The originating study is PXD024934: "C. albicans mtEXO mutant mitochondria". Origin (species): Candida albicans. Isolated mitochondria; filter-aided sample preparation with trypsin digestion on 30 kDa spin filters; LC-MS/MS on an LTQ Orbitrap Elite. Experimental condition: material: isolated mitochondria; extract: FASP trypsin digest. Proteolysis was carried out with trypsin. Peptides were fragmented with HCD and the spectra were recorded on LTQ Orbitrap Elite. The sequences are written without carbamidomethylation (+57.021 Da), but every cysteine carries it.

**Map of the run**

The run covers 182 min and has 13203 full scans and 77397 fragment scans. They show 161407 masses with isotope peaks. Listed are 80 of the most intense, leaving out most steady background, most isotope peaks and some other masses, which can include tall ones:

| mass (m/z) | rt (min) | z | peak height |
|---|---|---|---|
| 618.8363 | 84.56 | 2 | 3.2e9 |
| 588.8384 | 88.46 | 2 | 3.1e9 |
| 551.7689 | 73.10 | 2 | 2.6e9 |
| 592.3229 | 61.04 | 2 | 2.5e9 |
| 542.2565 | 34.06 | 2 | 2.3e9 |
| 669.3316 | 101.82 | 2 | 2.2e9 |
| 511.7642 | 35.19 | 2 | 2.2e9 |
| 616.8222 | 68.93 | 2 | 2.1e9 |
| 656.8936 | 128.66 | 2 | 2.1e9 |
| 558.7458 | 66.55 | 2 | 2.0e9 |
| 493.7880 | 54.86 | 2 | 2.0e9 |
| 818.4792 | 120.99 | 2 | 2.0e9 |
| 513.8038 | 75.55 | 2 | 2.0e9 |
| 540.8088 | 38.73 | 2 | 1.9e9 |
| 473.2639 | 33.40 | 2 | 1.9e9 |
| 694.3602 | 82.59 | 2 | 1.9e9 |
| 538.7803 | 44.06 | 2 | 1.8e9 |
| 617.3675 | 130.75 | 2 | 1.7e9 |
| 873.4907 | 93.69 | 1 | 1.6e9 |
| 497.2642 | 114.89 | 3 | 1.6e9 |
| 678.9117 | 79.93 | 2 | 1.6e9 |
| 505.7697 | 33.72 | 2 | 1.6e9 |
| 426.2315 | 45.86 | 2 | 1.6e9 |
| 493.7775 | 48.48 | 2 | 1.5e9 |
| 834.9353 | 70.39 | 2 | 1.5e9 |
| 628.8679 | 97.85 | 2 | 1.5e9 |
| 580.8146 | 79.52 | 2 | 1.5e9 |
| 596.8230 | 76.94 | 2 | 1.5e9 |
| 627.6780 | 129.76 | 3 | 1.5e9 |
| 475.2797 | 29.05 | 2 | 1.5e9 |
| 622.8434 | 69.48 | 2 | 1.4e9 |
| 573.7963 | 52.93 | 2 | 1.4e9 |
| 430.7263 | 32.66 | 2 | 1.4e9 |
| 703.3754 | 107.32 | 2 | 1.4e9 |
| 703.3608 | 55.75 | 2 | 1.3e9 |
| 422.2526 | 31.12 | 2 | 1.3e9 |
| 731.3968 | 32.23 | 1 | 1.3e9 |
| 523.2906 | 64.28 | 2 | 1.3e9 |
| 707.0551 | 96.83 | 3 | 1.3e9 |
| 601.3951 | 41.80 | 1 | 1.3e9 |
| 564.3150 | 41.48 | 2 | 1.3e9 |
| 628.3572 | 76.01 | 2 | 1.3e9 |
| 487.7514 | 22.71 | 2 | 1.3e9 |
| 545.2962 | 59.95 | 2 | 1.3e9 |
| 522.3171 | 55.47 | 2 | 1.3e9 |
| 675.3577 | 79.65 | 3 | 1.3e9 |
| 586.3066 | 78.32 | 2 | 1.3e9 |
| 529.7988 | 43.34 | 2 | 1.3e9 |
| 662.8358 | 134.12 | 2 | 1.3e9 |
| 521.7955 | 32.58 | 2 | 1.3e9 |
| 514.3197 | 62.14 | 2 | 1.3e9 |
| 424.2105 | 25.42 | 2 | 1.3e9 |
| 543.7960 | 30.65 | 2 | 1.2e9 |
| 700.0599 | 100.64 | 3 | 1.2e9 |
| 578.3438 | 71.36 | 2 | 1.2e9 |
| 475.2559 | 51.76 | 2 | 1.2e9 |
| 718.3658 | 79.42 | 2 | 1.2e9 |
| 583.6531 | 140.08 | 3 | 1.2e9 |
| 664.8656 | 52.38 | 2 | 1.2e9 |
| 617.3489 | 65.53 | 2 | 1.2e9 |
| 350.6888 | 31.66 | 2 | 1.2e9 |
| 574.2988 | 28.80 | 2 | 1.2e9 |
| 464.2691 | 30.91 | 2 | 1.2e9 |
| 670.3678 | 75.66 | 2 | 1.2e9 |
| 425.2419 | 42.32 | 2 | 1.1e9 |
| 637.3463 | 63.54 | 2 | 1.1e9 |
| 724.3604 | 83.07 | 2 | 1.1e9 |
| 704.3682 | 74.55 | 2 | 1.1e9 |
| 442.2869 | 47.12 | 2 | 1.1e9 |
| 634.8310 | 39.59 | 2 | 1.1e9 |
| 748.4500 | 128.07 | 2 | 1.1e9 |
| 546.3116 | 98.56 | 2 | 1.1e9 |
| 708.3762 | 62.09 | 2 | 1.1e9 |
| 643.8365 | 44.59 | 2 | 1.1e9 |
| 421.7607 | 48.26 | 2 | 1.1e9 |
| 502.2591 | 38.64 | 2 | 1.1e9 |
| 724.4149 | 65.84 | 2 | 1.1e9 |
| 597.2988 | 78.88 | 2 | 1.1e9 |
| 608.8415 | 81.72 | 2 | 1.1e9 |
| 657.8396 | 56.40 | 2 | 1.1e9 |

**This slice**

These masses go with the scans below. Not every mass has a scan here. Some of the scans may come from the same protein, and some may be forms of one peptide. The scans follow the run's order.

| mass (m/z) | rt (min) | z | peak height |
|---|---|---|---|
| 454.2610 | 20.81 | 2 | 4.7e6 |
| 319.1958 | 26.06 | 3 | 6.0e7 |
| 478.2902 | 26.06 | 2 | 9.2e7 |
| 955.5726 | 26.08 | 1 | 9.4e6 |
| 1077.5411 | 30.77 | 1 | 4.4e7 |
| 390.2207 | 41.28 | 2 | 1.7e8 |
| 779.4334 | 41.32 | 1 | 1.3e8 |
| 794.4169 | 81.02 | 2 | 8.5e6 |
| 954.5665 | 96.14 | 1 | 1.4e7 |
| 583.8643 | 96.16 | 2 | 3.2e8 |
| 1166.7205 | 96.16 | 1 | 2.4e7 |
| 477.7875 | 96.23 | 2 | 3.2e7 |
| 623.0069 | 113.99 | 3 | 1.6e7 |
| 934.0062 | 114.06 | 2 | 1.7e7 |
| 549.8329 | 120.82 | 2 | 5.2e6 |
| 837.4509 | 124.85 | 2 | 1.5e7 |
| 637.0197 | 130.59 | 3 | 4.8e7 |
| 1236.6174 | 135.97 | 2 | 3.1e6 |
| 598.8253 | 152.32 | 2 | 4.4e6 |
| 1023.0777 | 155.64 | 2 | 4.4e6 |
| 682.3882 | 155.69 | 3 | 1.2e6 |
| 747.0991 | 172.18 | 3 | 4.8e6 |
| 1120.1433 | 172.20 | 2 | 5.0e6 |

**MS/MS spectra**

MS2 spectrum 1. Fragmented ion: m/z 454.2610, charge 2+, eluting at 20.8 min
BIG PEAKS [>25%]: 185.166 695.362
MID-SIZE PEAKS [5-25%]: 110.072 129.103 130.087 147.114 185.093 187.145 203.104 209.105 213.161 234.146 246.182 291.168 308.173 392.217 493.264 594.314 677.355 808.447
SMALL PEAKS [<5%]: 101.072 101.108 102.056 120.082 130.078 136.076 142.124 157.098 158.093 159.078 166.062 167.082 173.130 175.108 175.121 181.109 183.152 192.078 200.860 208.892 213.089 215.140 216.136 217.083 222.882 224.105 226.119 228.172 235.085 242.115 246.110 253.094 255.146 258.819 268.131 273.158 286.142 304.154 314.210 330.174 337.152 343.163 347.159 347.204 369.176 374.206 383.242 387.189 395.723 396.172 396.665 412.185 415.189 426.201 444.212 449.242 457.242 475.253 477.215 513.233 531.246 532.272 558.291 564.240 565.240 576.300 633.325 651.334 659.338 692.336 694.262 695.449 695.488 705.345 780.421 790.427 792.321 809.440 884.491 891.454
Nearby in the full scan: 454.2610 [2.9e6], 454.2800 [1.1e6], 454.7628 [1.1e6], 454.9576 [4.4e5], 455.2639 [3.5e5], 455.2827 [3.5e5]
Candidate: VITTTTGSK
Estimated probability: 0.99
Source protein: Prohibitin (PHB1, Q59SS4)
Ions assigned: 101.108 is imm K, 129.103 is y1-H2O, 130.087 is y1-NH3, 147.114 is y1, 159.078 is int. TG, 175.108 is int. TT-CO, 185.093 is int. TT-H2O, 185.166 is a2, 187.145 is int. IT-CO, 203.104 is int. TT, 213.161 is b2, 215.140 is int. IT, 216.136 is y2-H2O, 234.146 is y2, 246.110 is int. TGS, 273.158 is y3-H2O, 286.142 is int. TTT-H2O, 291.168 is y3, 304.154 is int. TTT, 314.210 is b3, 347.159 is int. TTGS, 374.206 is y4-H2O, 392.217 is y4, 395.723 is y8-H2O²⁺, 475.253 is y5-H2O, 493.264 is y5, 576.300 is y6-H2O, 594.314 is y6, 677.355 is y7-H2O, 695.362 is y7, 808.447 is y8

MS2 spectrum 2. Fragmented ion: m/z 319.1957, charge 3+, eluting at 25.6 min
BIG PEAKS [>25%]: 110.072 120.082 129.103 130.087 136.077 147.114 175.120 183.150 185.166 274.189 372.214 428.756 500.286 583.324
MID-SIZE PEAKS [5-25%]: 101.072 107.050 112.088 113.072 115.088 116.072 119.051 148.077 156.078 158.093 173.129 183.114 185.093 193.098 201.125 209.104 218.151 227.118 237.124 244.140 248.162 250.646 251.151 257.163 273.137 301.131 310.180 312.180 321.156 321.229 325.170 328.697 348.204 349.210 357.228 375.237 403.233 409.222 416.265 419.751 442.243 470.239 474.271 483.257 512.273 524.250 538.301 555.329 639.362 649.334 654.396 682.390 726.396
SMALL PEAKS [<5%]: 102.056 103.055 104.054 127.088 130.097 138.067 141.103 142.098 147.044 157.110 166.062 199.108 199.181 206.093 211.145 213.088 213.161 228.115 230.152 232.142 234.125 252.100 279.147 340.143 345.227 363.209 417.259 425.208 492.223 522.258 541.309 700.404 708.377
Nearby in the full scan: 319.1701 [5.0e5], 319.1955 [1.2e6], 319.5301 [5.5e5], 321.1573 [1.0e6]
Candidate: VLSRPEVR
Estimated probability: 0.99
Source protein: Prohibitin (PHB1, Q59SS4)
Ions assigned: 102.056 is imm E, 112.088 is imm R-NH3, 157.110 is y1-H2O, 158.093 is y1-NH3, 175.120 is y1, 185.166 is a2, 213.161 is b2, 250.646 is y4²⁺, 257.163 is y2-NH3, 274.189 is y2, 328.697 is y5²⁺, 357.228 is int. LSR, 363.209 is y6-H2O²⁺, 372.214 is y6²⁺, 403.233 is y3, 419.751 is y7-H2O²⁺, 428.756 is y7²⁺, 470.239 is int. SRPE, 483.257 is y4-NH3, 500.286 is y4, 639.362 is y5-NH3, 654.396 is a6, 682.390 is b6, 726.396 is y6-NH3

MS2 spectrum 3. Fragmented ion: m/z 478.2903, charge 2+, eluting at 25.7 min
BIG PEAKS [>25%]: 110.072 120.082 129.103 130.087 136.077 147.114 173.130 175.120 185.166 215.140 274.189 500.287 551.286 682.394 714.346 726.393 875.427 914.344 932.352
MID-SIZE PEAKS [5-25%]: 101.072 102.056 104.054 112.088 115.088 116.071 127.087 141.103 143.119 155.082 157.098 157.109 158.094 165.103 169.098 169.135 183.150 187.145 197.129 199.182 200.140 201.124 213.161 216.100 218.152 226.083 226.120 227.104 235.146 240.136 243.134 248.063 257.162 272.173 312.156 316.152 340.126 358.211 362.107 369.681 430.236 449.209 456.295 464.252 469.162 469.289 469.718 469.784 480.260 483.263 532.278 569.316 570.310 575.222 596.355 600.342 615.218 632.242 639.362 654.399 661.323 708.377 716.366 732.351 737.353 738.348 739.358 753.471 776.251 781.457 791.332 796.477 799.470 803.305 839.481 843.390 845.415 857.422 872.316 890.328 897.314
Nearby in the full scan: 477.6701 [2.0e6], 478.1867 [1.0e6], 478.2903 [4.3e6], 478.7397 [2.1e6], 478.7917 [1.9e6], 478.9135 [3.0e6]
The same neutral mass as scan 2, in a different charge state and at about the same time. Shared peaks include scan 2's b2, b6, y1, y2 and y4.
Candidate: VLSRPEVR
Estimated probability: 0.90
Source protein: Prohibitin (PHB1, Q59SS4)
Ions assigned: 102.056 is imm E, 112.088 is imm R-NH3, 157.109 is y1-H2O, 158.094 is y1-NH3, 175.120 is y1, 185.166 is a2, 213.161 is b2, 257.162 is y2-NH3, 274.189 is y2, 456.295 is b4, 469.289 is parent-H2O²⁺, 483.263 is y4-NH3, 500.287 is y4, 639.362 is y5-NH3, 654.399 is a6, 682.394 is b6, 726.393 is y6-NH3, 753.471 is a7, 781.457 is b7, 839.481 is y7-NH3
Apparently also in the isolation window: LEYSTTSR (2+, m/z 478.74): 243.134 is b2, 464.252 is y4, 551.286 is y5, 714.346 is y6, 843.390 is y7

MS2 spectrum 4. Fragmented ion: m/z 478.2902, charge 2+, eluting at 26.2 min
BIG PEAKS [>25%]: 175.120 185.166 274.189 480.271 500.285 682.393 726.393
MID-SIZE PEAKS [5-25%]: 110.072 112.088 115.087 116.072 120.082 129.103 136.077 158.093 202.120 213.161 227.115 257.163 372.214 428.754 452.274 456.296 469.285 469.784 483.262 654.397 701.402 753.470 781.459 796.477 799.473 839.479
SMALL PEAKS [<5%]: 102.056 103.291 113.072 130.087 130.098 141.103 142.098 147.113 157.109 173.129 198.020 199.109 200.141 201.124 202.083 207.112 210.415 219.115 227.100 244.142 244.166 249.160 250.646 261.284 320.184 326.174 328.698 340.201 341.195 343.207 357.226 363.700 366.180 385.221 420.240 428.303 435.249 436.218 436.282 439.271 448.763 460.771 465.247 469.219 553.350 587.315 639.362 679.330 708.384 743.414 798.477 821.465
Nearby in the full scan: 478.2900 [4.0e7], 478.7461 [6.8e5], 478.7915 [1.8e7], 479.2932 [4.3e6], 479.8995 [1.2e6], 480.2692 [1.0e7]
The same precursor as scan 3. The peaks in common include scan 3's b2, b4, b6, b7, y1, y2 and y4.
Candidate: VLSRPEVR
Estimated probability: 0.99
Source protein: Prohibitin (PHB1, Q59SS4)
Ions assigned: 102.056 is imm E, 112.088 is imm R-NH3, 157.109 is y1-H2O, 158.093 is y1-NH3, 173.129 is int. LS-CO, 175.120 is y1, 185.166 is a2, 201.124 is int. LS, 213.161 is b2, 244.142 is int. SR, 250.646 is y4²⁺, 257.163 is y2-NH3, 274.189 is y2, 320.184 is y5-NH3²⁺, 326.174 is int. PEV, 328.698 is y5²⁺, 341.195 is int. SRP, 357.226 is int. LSR, 363.700 is y6-NH3²⁺, 372.214 is y6²⁺, 385.221 is y3-H2O, 420.240 is y7-NH3²⁺, 428.303 is a4, 428.754 is y7²⁺, 439.271 is b4-NH3, 456.296 is b4, 469.285 is parent-H2O²⁺, 469.784 is parent-H2O²⁺ 13C, 483.262 is y4-NH3, 500.285 is y4, 553.350 is b5, 639.362 is y5-NH3, 654.397 is a6, 682.393 is b6, 726.393 is y6-NH3, 743.414 is y6, 753.470 is a7, 781.459 is b7, 839.479 is y7-NH3

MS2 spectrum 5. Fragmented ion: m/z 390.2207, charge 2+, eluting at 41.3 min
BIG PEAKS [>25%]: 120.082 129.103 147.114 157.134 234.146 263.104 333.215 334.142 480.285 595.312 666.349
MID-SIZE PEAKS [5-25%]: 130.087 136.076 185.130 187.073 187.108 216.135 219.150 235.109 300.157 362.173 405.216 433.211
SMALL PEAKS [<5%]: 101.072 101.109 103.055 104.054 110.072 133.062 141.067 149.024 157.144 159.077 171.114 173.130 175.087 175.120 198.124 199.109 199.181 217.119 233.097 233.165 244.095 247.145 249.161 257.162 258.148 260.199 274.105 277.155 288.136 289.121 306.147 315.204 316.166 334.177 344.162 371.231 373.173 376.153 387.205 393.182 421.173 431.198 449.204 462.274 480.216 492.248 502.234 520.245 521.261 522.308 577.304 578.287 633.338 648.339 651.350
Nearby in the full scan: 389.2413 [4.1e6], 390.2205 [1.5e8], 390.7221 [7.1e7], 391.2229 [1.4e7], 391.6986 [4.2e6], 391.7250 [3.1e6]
Candidate: IADFVSK
Estimated probability: 0.95
Source protein: Prohibitin (PHB1, Q59SS4)
Ions assigned: 101.109 is imm K, 120.082 is imm F, 129.103 is y1-H2O, 130.087 is y1-NH3, 147.114 is y1, 157.134 is a2, 159.077 is int. AD-CO, 185.130 is b2, 187.073 is int. AD, 187.108 is int. VS, 216.135 is y2-H2O, 217.119 is y2-NH3, 219.150 is int. FV-CO, 234.146 is y2, 235.109 is int. DF-CO, 247.145 is int. FV, 263.104 is int. DF, 300.157 is b3, 315.204 is y3-H2O, 316.166 is int. FVS-H2O, 333.215 is y3, 334.142 is int. ADF, 334.177 is int. FVS, 362.173 is int. DFV, 433.211 is int. ADFV, 449.204 is int. DFVS, 462.274 is y4-H2O, 480.285 is y4, 577.304 is y5-H2O, 578.287 is y5-NH3, 595.312 is y5, 648.339 is y6-H2O, 666.349 is y6

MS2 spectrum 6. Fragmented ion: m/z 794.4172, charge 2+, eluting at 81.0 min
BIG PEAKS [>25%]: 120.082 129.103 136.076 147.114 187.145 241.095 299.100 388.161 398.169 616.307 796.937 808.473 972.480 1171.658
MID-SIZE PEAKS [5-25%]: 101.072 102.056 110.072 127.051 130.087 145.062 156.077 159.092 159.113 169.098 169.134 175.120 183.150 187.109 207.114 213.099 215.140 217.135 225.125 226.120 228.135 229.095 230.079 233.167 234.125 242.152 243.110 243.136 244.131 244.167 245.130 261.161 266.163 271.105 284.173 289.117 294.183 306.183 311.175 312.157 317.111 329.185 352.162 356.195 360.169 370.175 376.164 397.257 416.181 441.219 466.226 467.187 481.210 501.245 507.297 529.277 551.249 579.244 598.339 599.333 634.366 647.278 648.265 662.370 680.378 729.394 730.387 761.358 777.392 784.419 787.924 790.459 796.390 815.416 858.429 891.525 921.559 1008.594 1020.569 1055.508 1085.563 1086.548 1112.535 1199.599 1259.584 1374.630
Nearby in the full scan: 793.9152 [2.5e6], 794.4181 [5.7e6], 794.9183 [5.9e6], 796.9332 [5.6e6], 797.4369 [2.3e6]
Candidate: FLQNLNEISPQER
Estimated probability: 0.99
Source protein: Protein kinase domain-containing protein (CAALFM_C104780CA, A0A1D8PDD9)
Ions assigned: 101.072 is imm Q, 102.056 is imm E, 120.082 is imm F, 175.120 is y1, 233.167 is a2, 261.161 is b2, 356.195 is y6-H2O²⁺, 529.277 is y4, 598.339 is b5-H2O, 616.307 is y5, 729.394 is y6, 730.387 is b6, 858.429 is y7, 972.480 is y8, 1085.563 is y9, 1199.599 is y10

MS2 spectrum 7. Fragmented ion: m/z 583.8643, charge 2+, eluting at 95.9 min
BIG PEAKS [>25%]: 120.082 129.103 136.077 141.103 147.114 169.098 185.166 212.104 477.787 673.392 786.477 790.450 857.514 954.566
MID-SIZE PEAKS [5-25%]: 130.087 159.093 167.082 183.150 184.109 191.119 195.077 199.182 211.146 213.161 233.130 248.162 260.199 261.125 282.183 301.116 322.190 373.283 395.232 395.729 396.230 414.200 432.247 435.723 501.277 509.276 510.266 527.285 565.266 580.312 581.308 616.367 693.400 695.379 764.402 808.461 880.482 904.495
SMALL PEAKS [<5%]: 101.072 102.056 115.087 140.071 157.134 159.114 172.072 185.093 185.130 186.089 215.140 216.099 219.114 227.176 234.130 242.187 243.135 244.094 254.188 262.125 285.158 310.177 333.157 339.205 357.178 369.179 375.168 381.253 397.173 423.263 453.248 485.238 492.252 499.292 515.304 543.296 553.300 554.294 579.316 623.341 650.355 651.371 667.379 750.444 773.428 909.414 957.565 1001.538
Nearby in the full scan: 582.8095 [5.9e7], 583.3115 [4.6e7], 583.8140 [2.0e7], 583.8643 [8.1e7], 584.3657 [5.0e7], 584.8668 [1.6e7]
Candidate: VLPAIGNEILK
Estimated probability: 0.99
Source protein: Prohibitin (PHB1, Q59SS4)
Ions assigned: 102.056 is imm E, 129.103 is y1-H2O, 130.087 is y1-NH3, 147.114 is y1, 185.166 is a2, 213.161 is b2, 242.187 is y2-H2O, 260.199 is y2, 282.183 is int. LPA, 285.158 is int. IGN, 301.116 is int. GNE, 339.205 is int. PAIG, 357.178 is int. NEI, 373.283 is y3, 381.253 is b4, 414.200 is int. IGNE, 453.248 is int. PAIGN, 477.787 is y9²⁺, 616.367 is y5, 673.392 is y6, 786.477 is y7, 857.514 is y8, 954.566 is y9
Apparently also in the isolation window: YPNPLANFTK (2+, m/z 582.81): 248.162 is y2, 261.125 is b2, 375.168 is b3, 395.232 is y3, 509.276 is y4, 580.312 is y5, 693.400 is y6, 790.450 is y7, 904.495 is y8

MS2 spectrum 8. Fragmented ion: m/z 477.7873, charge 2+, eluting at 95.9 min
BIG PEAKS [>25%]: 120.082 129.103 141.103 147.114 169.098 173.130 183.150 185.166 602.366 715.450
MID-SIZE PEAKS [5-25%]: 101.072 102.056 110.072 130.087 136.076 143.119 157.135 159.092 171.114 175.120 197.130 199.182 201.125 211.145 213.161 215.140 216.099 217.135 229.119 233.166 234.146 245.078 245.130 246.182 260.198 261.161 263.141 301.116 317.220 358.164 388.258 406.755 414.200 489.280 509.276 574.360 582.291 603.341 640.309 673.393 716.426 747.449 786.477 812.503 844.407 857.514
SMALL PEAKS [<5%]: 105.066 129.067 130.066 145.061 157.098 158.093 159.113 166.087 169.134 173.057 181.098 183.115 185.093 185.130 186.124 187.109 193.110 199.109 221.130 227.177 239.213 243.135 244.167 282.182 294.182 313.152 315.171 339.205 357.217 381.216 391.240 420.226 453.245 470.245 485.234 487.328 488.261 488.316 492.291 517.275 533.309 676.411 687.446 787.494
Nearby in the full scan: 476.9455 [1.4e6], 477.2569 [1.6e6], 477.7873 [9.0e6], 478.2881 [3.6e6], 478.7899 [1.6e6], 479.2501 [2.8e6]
Against scan 7, this peptide measures about 212.15 Da lighter. The peaks in common include scan 7's y1, y2, y6, y7 and y8. Shifted by that mass: scan 7's b4 to 169.098 (b2 here).
Candidate: PAIGNEILK
Estimated probability: 0.99
Source protein: Prohibitin (PHB1, Q59SS4)
Ions assigned: 102.056 is imm E, 129.103 is y1-H2O, 130.087 is y1-NH3, 141.103 is a2, 147.114 is y1, 169.098 is b2, 260.198 is y2, 282.182 is b3, 339.205 is b4, 453.245 is b5, 582.291 is b6, 673.393 is y6, 786.477 is y7, 857.514 is y8

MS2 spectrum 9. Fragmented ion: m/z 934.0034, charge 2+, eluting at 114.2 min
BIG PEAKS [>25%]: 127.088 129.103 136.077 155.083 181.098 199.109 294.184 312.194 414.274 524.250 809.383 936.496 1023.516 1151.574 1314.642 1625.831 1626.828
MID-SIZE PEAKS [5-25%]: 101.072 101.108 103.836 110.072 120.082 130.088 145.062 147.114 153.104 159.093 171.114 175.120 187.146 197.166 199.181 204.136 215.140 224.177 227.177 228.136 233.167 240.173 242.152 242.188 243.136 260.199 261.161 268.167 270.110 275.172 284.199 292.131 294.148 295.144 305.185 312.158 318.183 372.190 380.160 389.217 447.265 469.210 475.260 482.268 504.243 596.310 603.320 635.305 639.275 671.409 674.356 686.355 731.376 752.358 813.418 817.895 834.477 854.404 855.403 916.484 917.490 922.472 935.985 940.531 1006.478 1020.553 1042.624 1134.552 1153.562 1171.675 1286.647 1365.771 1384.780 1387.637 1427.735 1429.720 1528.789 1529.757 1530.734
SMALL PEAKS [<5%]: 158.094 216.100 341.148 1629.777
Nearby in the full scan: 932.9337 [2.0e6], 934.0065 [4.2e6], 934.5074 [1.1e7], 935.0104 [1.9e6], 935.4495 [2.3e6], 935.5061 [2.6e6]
Candidate: KLPTIYQTLGLDYGER
Estimated probability: 0.99
Source protein: Prohibitin (PHB1, Q59SS4)
Ions assigned: 101.072 is imm Q, 101.108 is a1, 136.077 is imm Y, 158.094 is y1-NH3, 175.120 is y1, 224.177 is b2-H2O, 242.188 is b2, 284.199 is int. LGL, 294.184 is int. LPT-H2O, 312.194 is int. LPT, 475.260 is int. PTIY, 524.250 is y4, 603.320 is int. PTIYQ, 639.275 is y5, 752.358 is y6, 809.383 is y7, 813.418 is y14²⁺, 922.472 is y8, 1023.516 is y9, 1134.552 is y10-NH3, 1151.574 is y10, 1314.642 is y11, 1427.735 is y12, 1528.789 is y13, 1625.831 is y14, 1626.828 is y14 13C

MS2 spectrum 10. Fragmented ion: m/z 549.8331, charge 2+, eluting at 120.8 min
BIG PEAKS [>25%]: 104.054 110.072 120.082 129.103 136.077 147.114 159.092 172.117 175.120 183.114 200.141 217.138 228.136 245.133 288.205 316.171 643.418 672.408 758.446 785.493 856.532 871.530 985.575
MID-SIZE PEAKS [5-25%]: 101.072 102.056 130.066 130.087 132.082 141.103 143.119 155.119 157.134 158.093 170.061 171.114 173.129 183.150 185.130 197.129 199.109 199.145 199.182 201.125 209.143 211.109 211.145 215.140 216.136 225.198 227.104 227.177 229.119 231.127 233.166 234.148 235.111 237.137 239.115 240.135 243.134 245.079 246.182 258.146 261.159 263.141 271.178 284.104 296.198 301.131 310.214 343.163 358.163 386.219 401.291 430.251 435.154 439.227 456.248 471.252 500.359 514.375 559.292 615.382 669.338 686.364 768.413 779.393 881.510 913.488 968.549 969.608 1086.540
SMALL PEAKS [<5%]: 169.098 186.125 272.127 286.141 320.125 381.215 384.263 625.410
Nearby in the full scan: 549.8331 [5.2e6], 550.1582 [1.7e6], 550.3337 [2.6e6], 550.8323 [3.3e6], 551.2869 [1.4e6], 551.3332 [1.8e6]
Candidate: INIDELILR
Estimated probability: 0.99
Source protein: Uncharacterized protein (FOB64_005986, A0A8H6BT64)
Ions assigned: 102.056 is imm E, 158.093 is y1-NH3, 175.120 is y1, 200.141 is a2, 211.109 is b2-NH3, 228.136 is b2, 271.178 is y2-NH3, 288.205 is y2, 343.163 is int. NID, 358.163 is int. IDE, 384.263 is y3-NH3, 401.291 is y3, 456.248 is b4, 471.252 is int. IDEL, 514.375 is y4, 625.410 is y5-H2O, 643.418 is y5, 758.446 is y6, 871.530 is y7, 968.549 is y8-NH3, 985.575 is y8
Apparently also in the isolation window: MLAIGDVILR (2+, m/z 550.83): 245.133 is b2, 316.171 is b3, 500.359 is y4, 615.382 is y5, 672.408 is y6, 785.493 is y7, 856.532 is y8

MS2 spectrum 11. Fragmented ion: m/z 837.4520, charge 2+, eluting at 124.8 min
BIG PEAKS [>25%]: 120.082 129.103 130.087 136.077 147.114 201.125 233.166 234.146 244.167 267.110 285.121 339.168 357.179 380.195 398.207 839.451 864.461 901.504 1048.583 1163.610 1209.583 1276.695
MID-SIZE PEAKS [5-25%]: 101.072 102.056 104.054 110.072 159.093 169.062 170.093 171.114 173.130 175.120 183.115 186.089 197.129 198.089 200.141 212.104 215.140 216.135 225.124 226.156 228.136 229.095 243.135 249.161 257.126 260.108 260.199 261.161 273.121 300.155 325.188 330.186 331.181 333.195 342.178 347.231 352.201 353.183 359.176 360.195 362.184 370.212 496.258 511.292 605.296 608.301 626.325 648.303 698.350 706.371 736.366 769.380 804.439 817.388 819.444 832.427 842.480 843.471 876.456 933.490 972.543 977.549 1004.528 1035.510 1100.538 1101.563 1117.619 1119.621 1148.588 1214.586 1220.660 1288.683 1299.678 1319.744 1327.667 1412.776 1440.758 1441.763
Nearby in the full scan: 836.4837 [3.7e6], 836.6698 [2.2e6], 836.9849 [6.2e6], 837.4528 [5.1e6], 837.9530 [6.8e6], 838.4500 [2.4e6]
Candidate: not identified

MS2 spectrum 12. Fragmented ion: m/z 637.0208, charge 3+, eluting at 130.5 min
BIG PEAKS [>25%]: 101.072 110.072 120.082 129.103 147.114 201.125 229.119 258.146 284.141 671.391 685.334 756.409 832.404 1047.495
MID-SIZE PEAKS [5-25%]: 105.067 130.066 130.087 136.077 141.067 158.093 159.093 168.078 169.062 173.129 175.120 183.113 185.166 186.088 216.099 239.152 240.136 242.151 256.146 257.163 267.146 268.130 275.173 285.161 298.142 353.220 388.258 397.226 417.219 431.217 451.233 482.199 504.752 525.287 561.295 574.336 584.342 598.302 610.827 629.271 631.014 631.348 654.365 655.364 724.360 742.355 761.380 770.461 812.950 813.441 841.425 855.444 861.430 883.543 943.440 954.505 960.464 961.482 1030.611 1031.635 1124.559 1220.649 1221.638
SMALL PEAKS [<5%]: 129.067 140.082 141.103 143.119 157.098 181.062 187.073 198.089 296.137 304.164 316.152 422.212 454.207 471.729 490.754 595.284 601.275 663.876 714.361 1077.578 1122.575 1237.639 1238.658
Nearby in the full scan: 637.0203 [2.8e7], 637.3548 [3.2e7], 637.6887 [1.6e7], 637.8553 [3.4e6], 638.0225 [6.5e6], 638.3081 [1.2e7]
Candidate: QGVIGEGTHFLVPWLQK
Estimated probability: 0.99
Source protein: Prohibitin (PHB1, Q59SS4)
Ions assigned: 101.072 is a1, 110.072 is imm H, 120.082 is imm F, 129.103 is y1-H2O, 130.087 is y1-NH3, 147.114 is y1, 157.098 is int. GV, 158.093 is a2, 159.093 is imm W, 168.078 is b2-H2O, 169.062 is b2-NH3, 186.088 is b2, 187.073 is int. GE, 242.151 is int. LQ, 256.146 is int. PW-CO, 257.163 is a3, 258.146 is y2-NH3, 267.146 is b3-H2O, 268.130 is b3-NH3, 275.173 is y2, 284.141 is int. PW, 285.161 is b3, 296.137 is int. GTH, 388.258 is y3, 397.226 is int. PWL, 431.217 is b9-H2O²⁺, 504.752 is b10-H2O²⁺, 525.287 is int. PWLQ, 561.295 is b11-H2O²⁺, 574.336 is y4, 584.342 is y9²⁺, 610.827 is b12-H2O²⁺, 631.014 is parent-H2O³⁺, 631.348 is parent-NH3³⁺, 654.365 is y5-NH3, 671.391 is y5, 724.360 is b8-H2O, 756.409 is y13²⁺, 770.461 is y6, 812.950 is y14²⁺, 861.430 is b9-H2O, 883.543 is y7, 1030.611 is y8, 1220.649 is b12-H2O, 1221.638 is b12-NH3, 1238.658 is b12

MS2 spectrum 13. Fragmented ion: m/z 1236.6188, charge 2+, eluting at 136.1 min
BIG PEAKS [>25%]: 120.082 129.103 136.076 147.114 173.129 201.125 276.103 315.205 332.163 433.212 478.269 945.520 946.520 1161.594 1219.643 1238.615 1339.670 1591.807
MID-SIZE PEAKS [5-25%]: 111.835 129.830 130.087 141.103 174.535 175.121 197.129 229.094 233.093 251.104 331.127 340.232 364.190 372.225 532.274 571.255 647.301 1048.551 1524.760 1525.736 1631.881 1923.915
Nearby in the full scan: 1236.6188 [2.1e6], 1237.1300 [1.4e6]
Candidate: SIYSVSDQPSFVSEPWAIYPAK selected as M+1
Estimated probability: 0.90
Source protein: Protein kinase domain-containing protein (CAALFM_C104780CA, A0A1D8PDD9)
Ions assigned: 120.082 is imm F, 129.103 is y1-H2O, 130.087 is y1-NH3, 136.076 is imm Y, 147.114 is y1, 173.129 is a2, 201.125 is b2, 233.093 is int. YS-H2O, 251.104 is int. YS, 315.205 is y3, 331.127 is int. SDQ, 332.163 is int. PSF, 364.190 is b3, 433.212 is b4-H2O, 478.269 is y4, 532.274 is b5-H2O, 945.520 is y8, 946.520 is y8 13C, 1161.594 is y10, 1591.807 is y14

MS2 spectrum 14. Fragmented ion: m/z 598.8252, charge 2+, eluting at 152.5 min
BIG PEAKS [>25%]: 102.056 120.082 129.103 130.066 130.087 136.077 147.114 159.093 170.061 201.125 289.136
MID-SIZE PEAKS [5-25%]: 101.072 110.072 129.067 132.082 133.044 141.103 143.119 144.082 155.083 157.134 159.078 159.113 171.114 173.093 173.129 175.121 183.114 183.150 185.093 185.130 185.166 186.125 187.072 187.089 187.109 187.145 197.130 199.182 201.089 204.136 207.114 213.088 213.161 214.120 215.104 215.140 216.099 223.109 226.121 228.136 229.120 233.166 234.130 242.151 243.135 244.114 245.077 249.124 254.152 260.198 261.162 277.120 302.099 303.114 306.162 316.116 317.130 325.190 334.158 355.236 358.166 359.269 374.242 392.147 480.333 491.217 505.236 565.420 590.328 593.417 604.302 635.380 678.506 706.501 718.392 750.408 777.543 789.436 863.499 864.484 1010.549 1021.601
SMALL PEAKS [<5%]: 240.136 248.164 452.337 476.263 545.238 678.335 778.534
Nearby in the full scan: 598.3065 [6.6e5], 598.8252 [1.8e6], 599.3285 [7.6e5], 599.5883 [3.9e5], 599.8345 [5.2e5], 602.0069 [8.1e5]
Candidate: WFLDEFVIK
Estimated probability: 0.99
Source protein: Pyridoxal 5'-phosphate synthase glutaminase subunit (SNO1, A0A1D8PCS7)
Ions assigned: 102.056 is imm E, 120.082 is imm F, 129.103 is y1-H2O, 130.087 is y1-NH3, 147.114 is y1, 159.093 is imm W, 260.198 is y2, 306.162 is a2, 334.158 is b2, 358.166 is int. LDE, 359.269 is y3, 392.147 is int. DEF, 491.217 is int. DEFV, 505.236 is int. FLDE, 635.380 is y5, 750.408 is y6, 863.499 is y7

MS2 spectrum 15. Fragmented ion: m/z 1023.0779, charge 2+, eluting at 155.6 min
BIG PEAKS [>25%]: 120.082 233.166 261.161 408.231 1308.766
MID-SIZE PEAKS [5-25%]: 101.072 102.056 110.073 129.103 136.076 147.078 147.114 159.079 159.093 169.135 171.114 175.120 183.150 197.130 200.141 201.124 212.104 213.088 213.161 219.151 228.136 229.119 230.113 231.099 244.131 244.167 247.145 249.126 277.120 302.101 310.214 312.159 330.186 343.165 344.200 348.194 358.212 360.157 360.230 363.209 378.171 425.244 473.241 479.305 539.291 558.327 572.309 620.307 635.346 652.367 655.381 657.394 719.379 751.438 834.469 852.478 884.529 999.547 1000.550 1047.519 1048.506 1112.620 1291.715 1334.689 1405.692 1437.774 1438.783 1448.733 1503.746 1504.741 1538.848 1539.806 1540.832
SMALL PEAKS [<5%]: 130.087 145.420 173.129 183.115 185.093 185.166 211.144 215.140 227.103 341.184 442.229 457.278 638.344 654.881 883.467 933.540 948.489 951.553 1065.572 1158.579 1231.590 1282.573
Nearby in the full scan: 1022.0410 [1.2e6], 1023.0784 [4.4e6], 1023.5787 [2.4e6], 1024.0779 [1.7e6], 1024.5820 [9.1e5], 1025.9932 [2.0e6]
Candidate: FLFVTEPVIDNLVTVNPK
Estimated probability: 0.99
Source protein: Protein kinase domain-containing protein (CAALFM_C104780CA, A0A1D8PDD9)
Ions assigned: 102.056 is imm E, 120.082 is imm F, 129.103 is y1-H2O, 130.087 is y1-NH3, 147.114 is y1, 169.135 is int. PV-CO, 173.129 is int. VT-CO, 183.115 is int. VT-H2O, 185.166 is int. VI-CO, 197.130 is int. PV, 200.141 is int. NL-CO, 201.124 is int. VT, 212.104 is int. NP, 213.088 is int. TE-H2O, 213.161 is int. VI, 219.151 is int. FV-CO, 227.103 is int. EP, 228.136 is int. NL, 229.119 is int. ID, 231.099 is int. TE, 233.166 is a2, 244.167 is y2, 247.145 is int. FV, 261.161 is b2, 310.214 is int. PVI, 341.184 is y3-NH3, 343.165 is int. IDN, 348.194 is int. FVT, 358.212 is y3, 360.230 is int. LFV, 408.231 is b3, 425.244 is int. PVID, 442.229 is int. VIDN, 457.278 is y4, 558.327 is y5, 652.367 is int. PVIDNL, 654.881 is y12²⁺, 655.381 is y12²⁺ 13C, 657.394 is y6, 719.379 is b6-H2O, 884.529 is y8, 999.547 is y9, 1000.550 is y9 13C, 1112.620 is y10, 1291.715 is y12-NH3, 1308.766 is y12, 1437.774 is y13, 1438.783 is y13 13C, 1538.848 is y14

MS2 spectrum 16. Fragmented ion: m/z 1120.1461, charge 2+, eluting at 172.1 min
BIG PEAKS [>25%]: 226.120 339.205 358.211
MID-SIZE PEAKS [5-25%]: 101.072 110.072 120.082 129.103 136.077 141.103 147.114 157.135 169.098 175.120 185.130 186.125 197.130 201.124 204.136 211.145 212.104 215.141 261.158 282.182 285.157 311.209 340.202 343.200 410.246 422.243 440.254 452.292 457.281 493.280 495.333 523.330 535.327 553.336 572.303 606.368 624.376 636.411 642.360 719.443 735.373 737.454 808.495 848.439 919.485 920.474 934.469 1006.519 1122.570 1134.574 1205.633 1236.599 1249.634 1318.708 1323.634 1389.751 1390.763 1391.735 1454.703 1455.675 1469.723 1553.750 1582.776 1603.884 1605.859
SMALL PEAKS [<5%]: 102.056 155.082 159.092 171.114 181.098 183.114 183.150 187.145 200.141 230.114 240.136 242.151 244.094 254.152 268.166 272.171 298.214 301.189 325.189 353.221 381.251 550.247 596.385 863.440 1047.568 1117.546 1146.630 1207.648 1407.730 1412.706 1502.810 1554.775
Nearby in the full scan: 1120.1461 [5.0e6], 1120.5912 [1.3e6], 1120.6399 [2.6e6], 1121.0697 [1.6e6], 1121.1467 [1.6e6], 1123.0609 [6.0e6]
Candidate: IALPAGITIALAQSALYDVPGGK
Estimated probability: 0.99
Source protein: Prohibitin (PHB1, Q59SS4)
Ions assigned: 101.072 is imm Q, 129.103 is y1-H2O, 136.077 is imm Y, 147.114 is y1, 157.135 is a2, 185.130 is b2, 186.125 is y2-H2O, 204.136 is y2, 212.104 is int. PGG, 226.120 is int. PAG, 242.151 is int. AGI, 254.152 is int. VPG, 261.158 is y3, 282.182 is int. ALP, 298.214 is b3, 339.205 is int. LPAG, 340.202 is y4-H2O, 343.200 is int. AGIT, 353.221 is int. ALPA, 358.211 is y4, 440.254 is y5-NH3, 457.281 is y5, 495.333 is a6, 523.330 is b6, 553.336 is int. PAGITI, 572.303 is y6, 636.411 is b7, 719.443 is b8-H2O, 735.373 is y7, 737.454 is b8, 919.485 is y9, 1006.519 is y10, 1117.546 is y11-NH3, 1134.574 is y11, 1205.633 is y12, 1318.708 is y13, 1389.751 is y14, 1390.763 is y14 13C, 1502.810 is y15, 1603.884 is y16

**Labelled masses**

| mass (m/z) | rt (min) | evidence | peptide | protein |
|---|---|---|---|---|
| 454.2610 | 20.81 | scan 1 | VITTTTGSK | PHB1 |
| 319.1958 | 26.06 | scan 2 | VLSRPEVR | PHB1 |
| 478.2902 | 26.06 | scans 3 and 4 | VLSRPEVR | PHB1 |
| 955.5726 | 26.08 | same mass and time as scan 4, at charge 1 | VLSRPEVR | PHB1 |
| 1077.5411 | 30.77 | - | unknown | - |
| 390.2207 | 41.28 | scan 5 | IADFVSK | PHB1 |
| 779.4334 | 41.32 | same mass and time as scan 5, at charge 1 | IADFVSK | PHB1 |
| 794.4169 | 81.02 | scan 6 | FLQNLNEISPQER | Protein kinase domain-containing protein (A0A1D8PDD9) |
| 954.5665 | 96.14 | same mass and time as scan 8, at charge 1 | PAIGNEILK | PHB1 |
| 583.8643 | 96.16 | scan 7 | VLPAIGNEILK | PHB1 |
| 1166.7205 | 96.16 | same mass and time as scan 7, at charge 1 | VLPAIGNEILK | PHB1 |
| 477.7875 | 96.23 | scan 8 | PAIGNEILK | PHB1 |
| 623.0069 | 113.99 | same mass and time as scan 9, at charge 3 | KLPTIYQTLGLDYGER | PHB1 |
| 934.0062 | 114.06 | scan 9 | KLPTIYQTLGLDYGER | PHB1 |
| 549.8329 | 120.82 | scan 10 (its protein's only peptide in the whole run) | INIDELILR | Uncharacterized protein (A0A8H6BT64) (rests on one peptide) |
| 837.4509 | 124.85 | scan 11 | unknown | - |
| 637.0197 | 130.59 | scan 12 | QGVIGEGTHFLVPWLQK | PHB1 |
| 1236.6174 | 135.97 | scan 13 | SIYSVSDQPSFVSEPWAIYPAK selected as M+1 | Protein kinase domain-containing protein (A0A1D8PDD9) |
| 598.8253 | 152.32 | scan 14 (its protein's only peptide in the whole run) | WFLDEFVIK | SNO1 (rests on one peptide) |
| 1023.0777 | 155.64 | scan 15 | FLFVTEPVIDNLVTVNPK | Protein kinase domain-containing protein (A0A1D8PDD9) |
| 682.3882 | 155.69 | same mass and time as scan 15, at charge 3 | FLFVTEPVIDNLVTVNPK | Protein kinase domain-containing protein (A0A1D8PDD9) |
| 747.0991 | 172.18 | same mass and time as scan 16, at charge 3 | IALPAGITIALAQSALYDVPGGK | PHB1 |
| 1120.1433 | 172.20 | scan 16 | IALPAGITIALAQSALYDVPGGK | PHB1 |

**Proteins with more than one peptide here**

- Scans 1, 2, 3, 4, 5, 7, 8, 9, 12 and 16: 8 peptides of Prohibitin (PHB1, Q59SS4). These scans cover residues 5-34, 47-63, 75-83 and 94-128 of its 283 residues.
- Scans 6, 13 and 15: 3 peptides of Protein kinase domain-containing protein (CAALFM_C104780CA, A0A1D8PDD9). These scans cover residues 13-34, 109-126 and 178-190 of its 885 residues.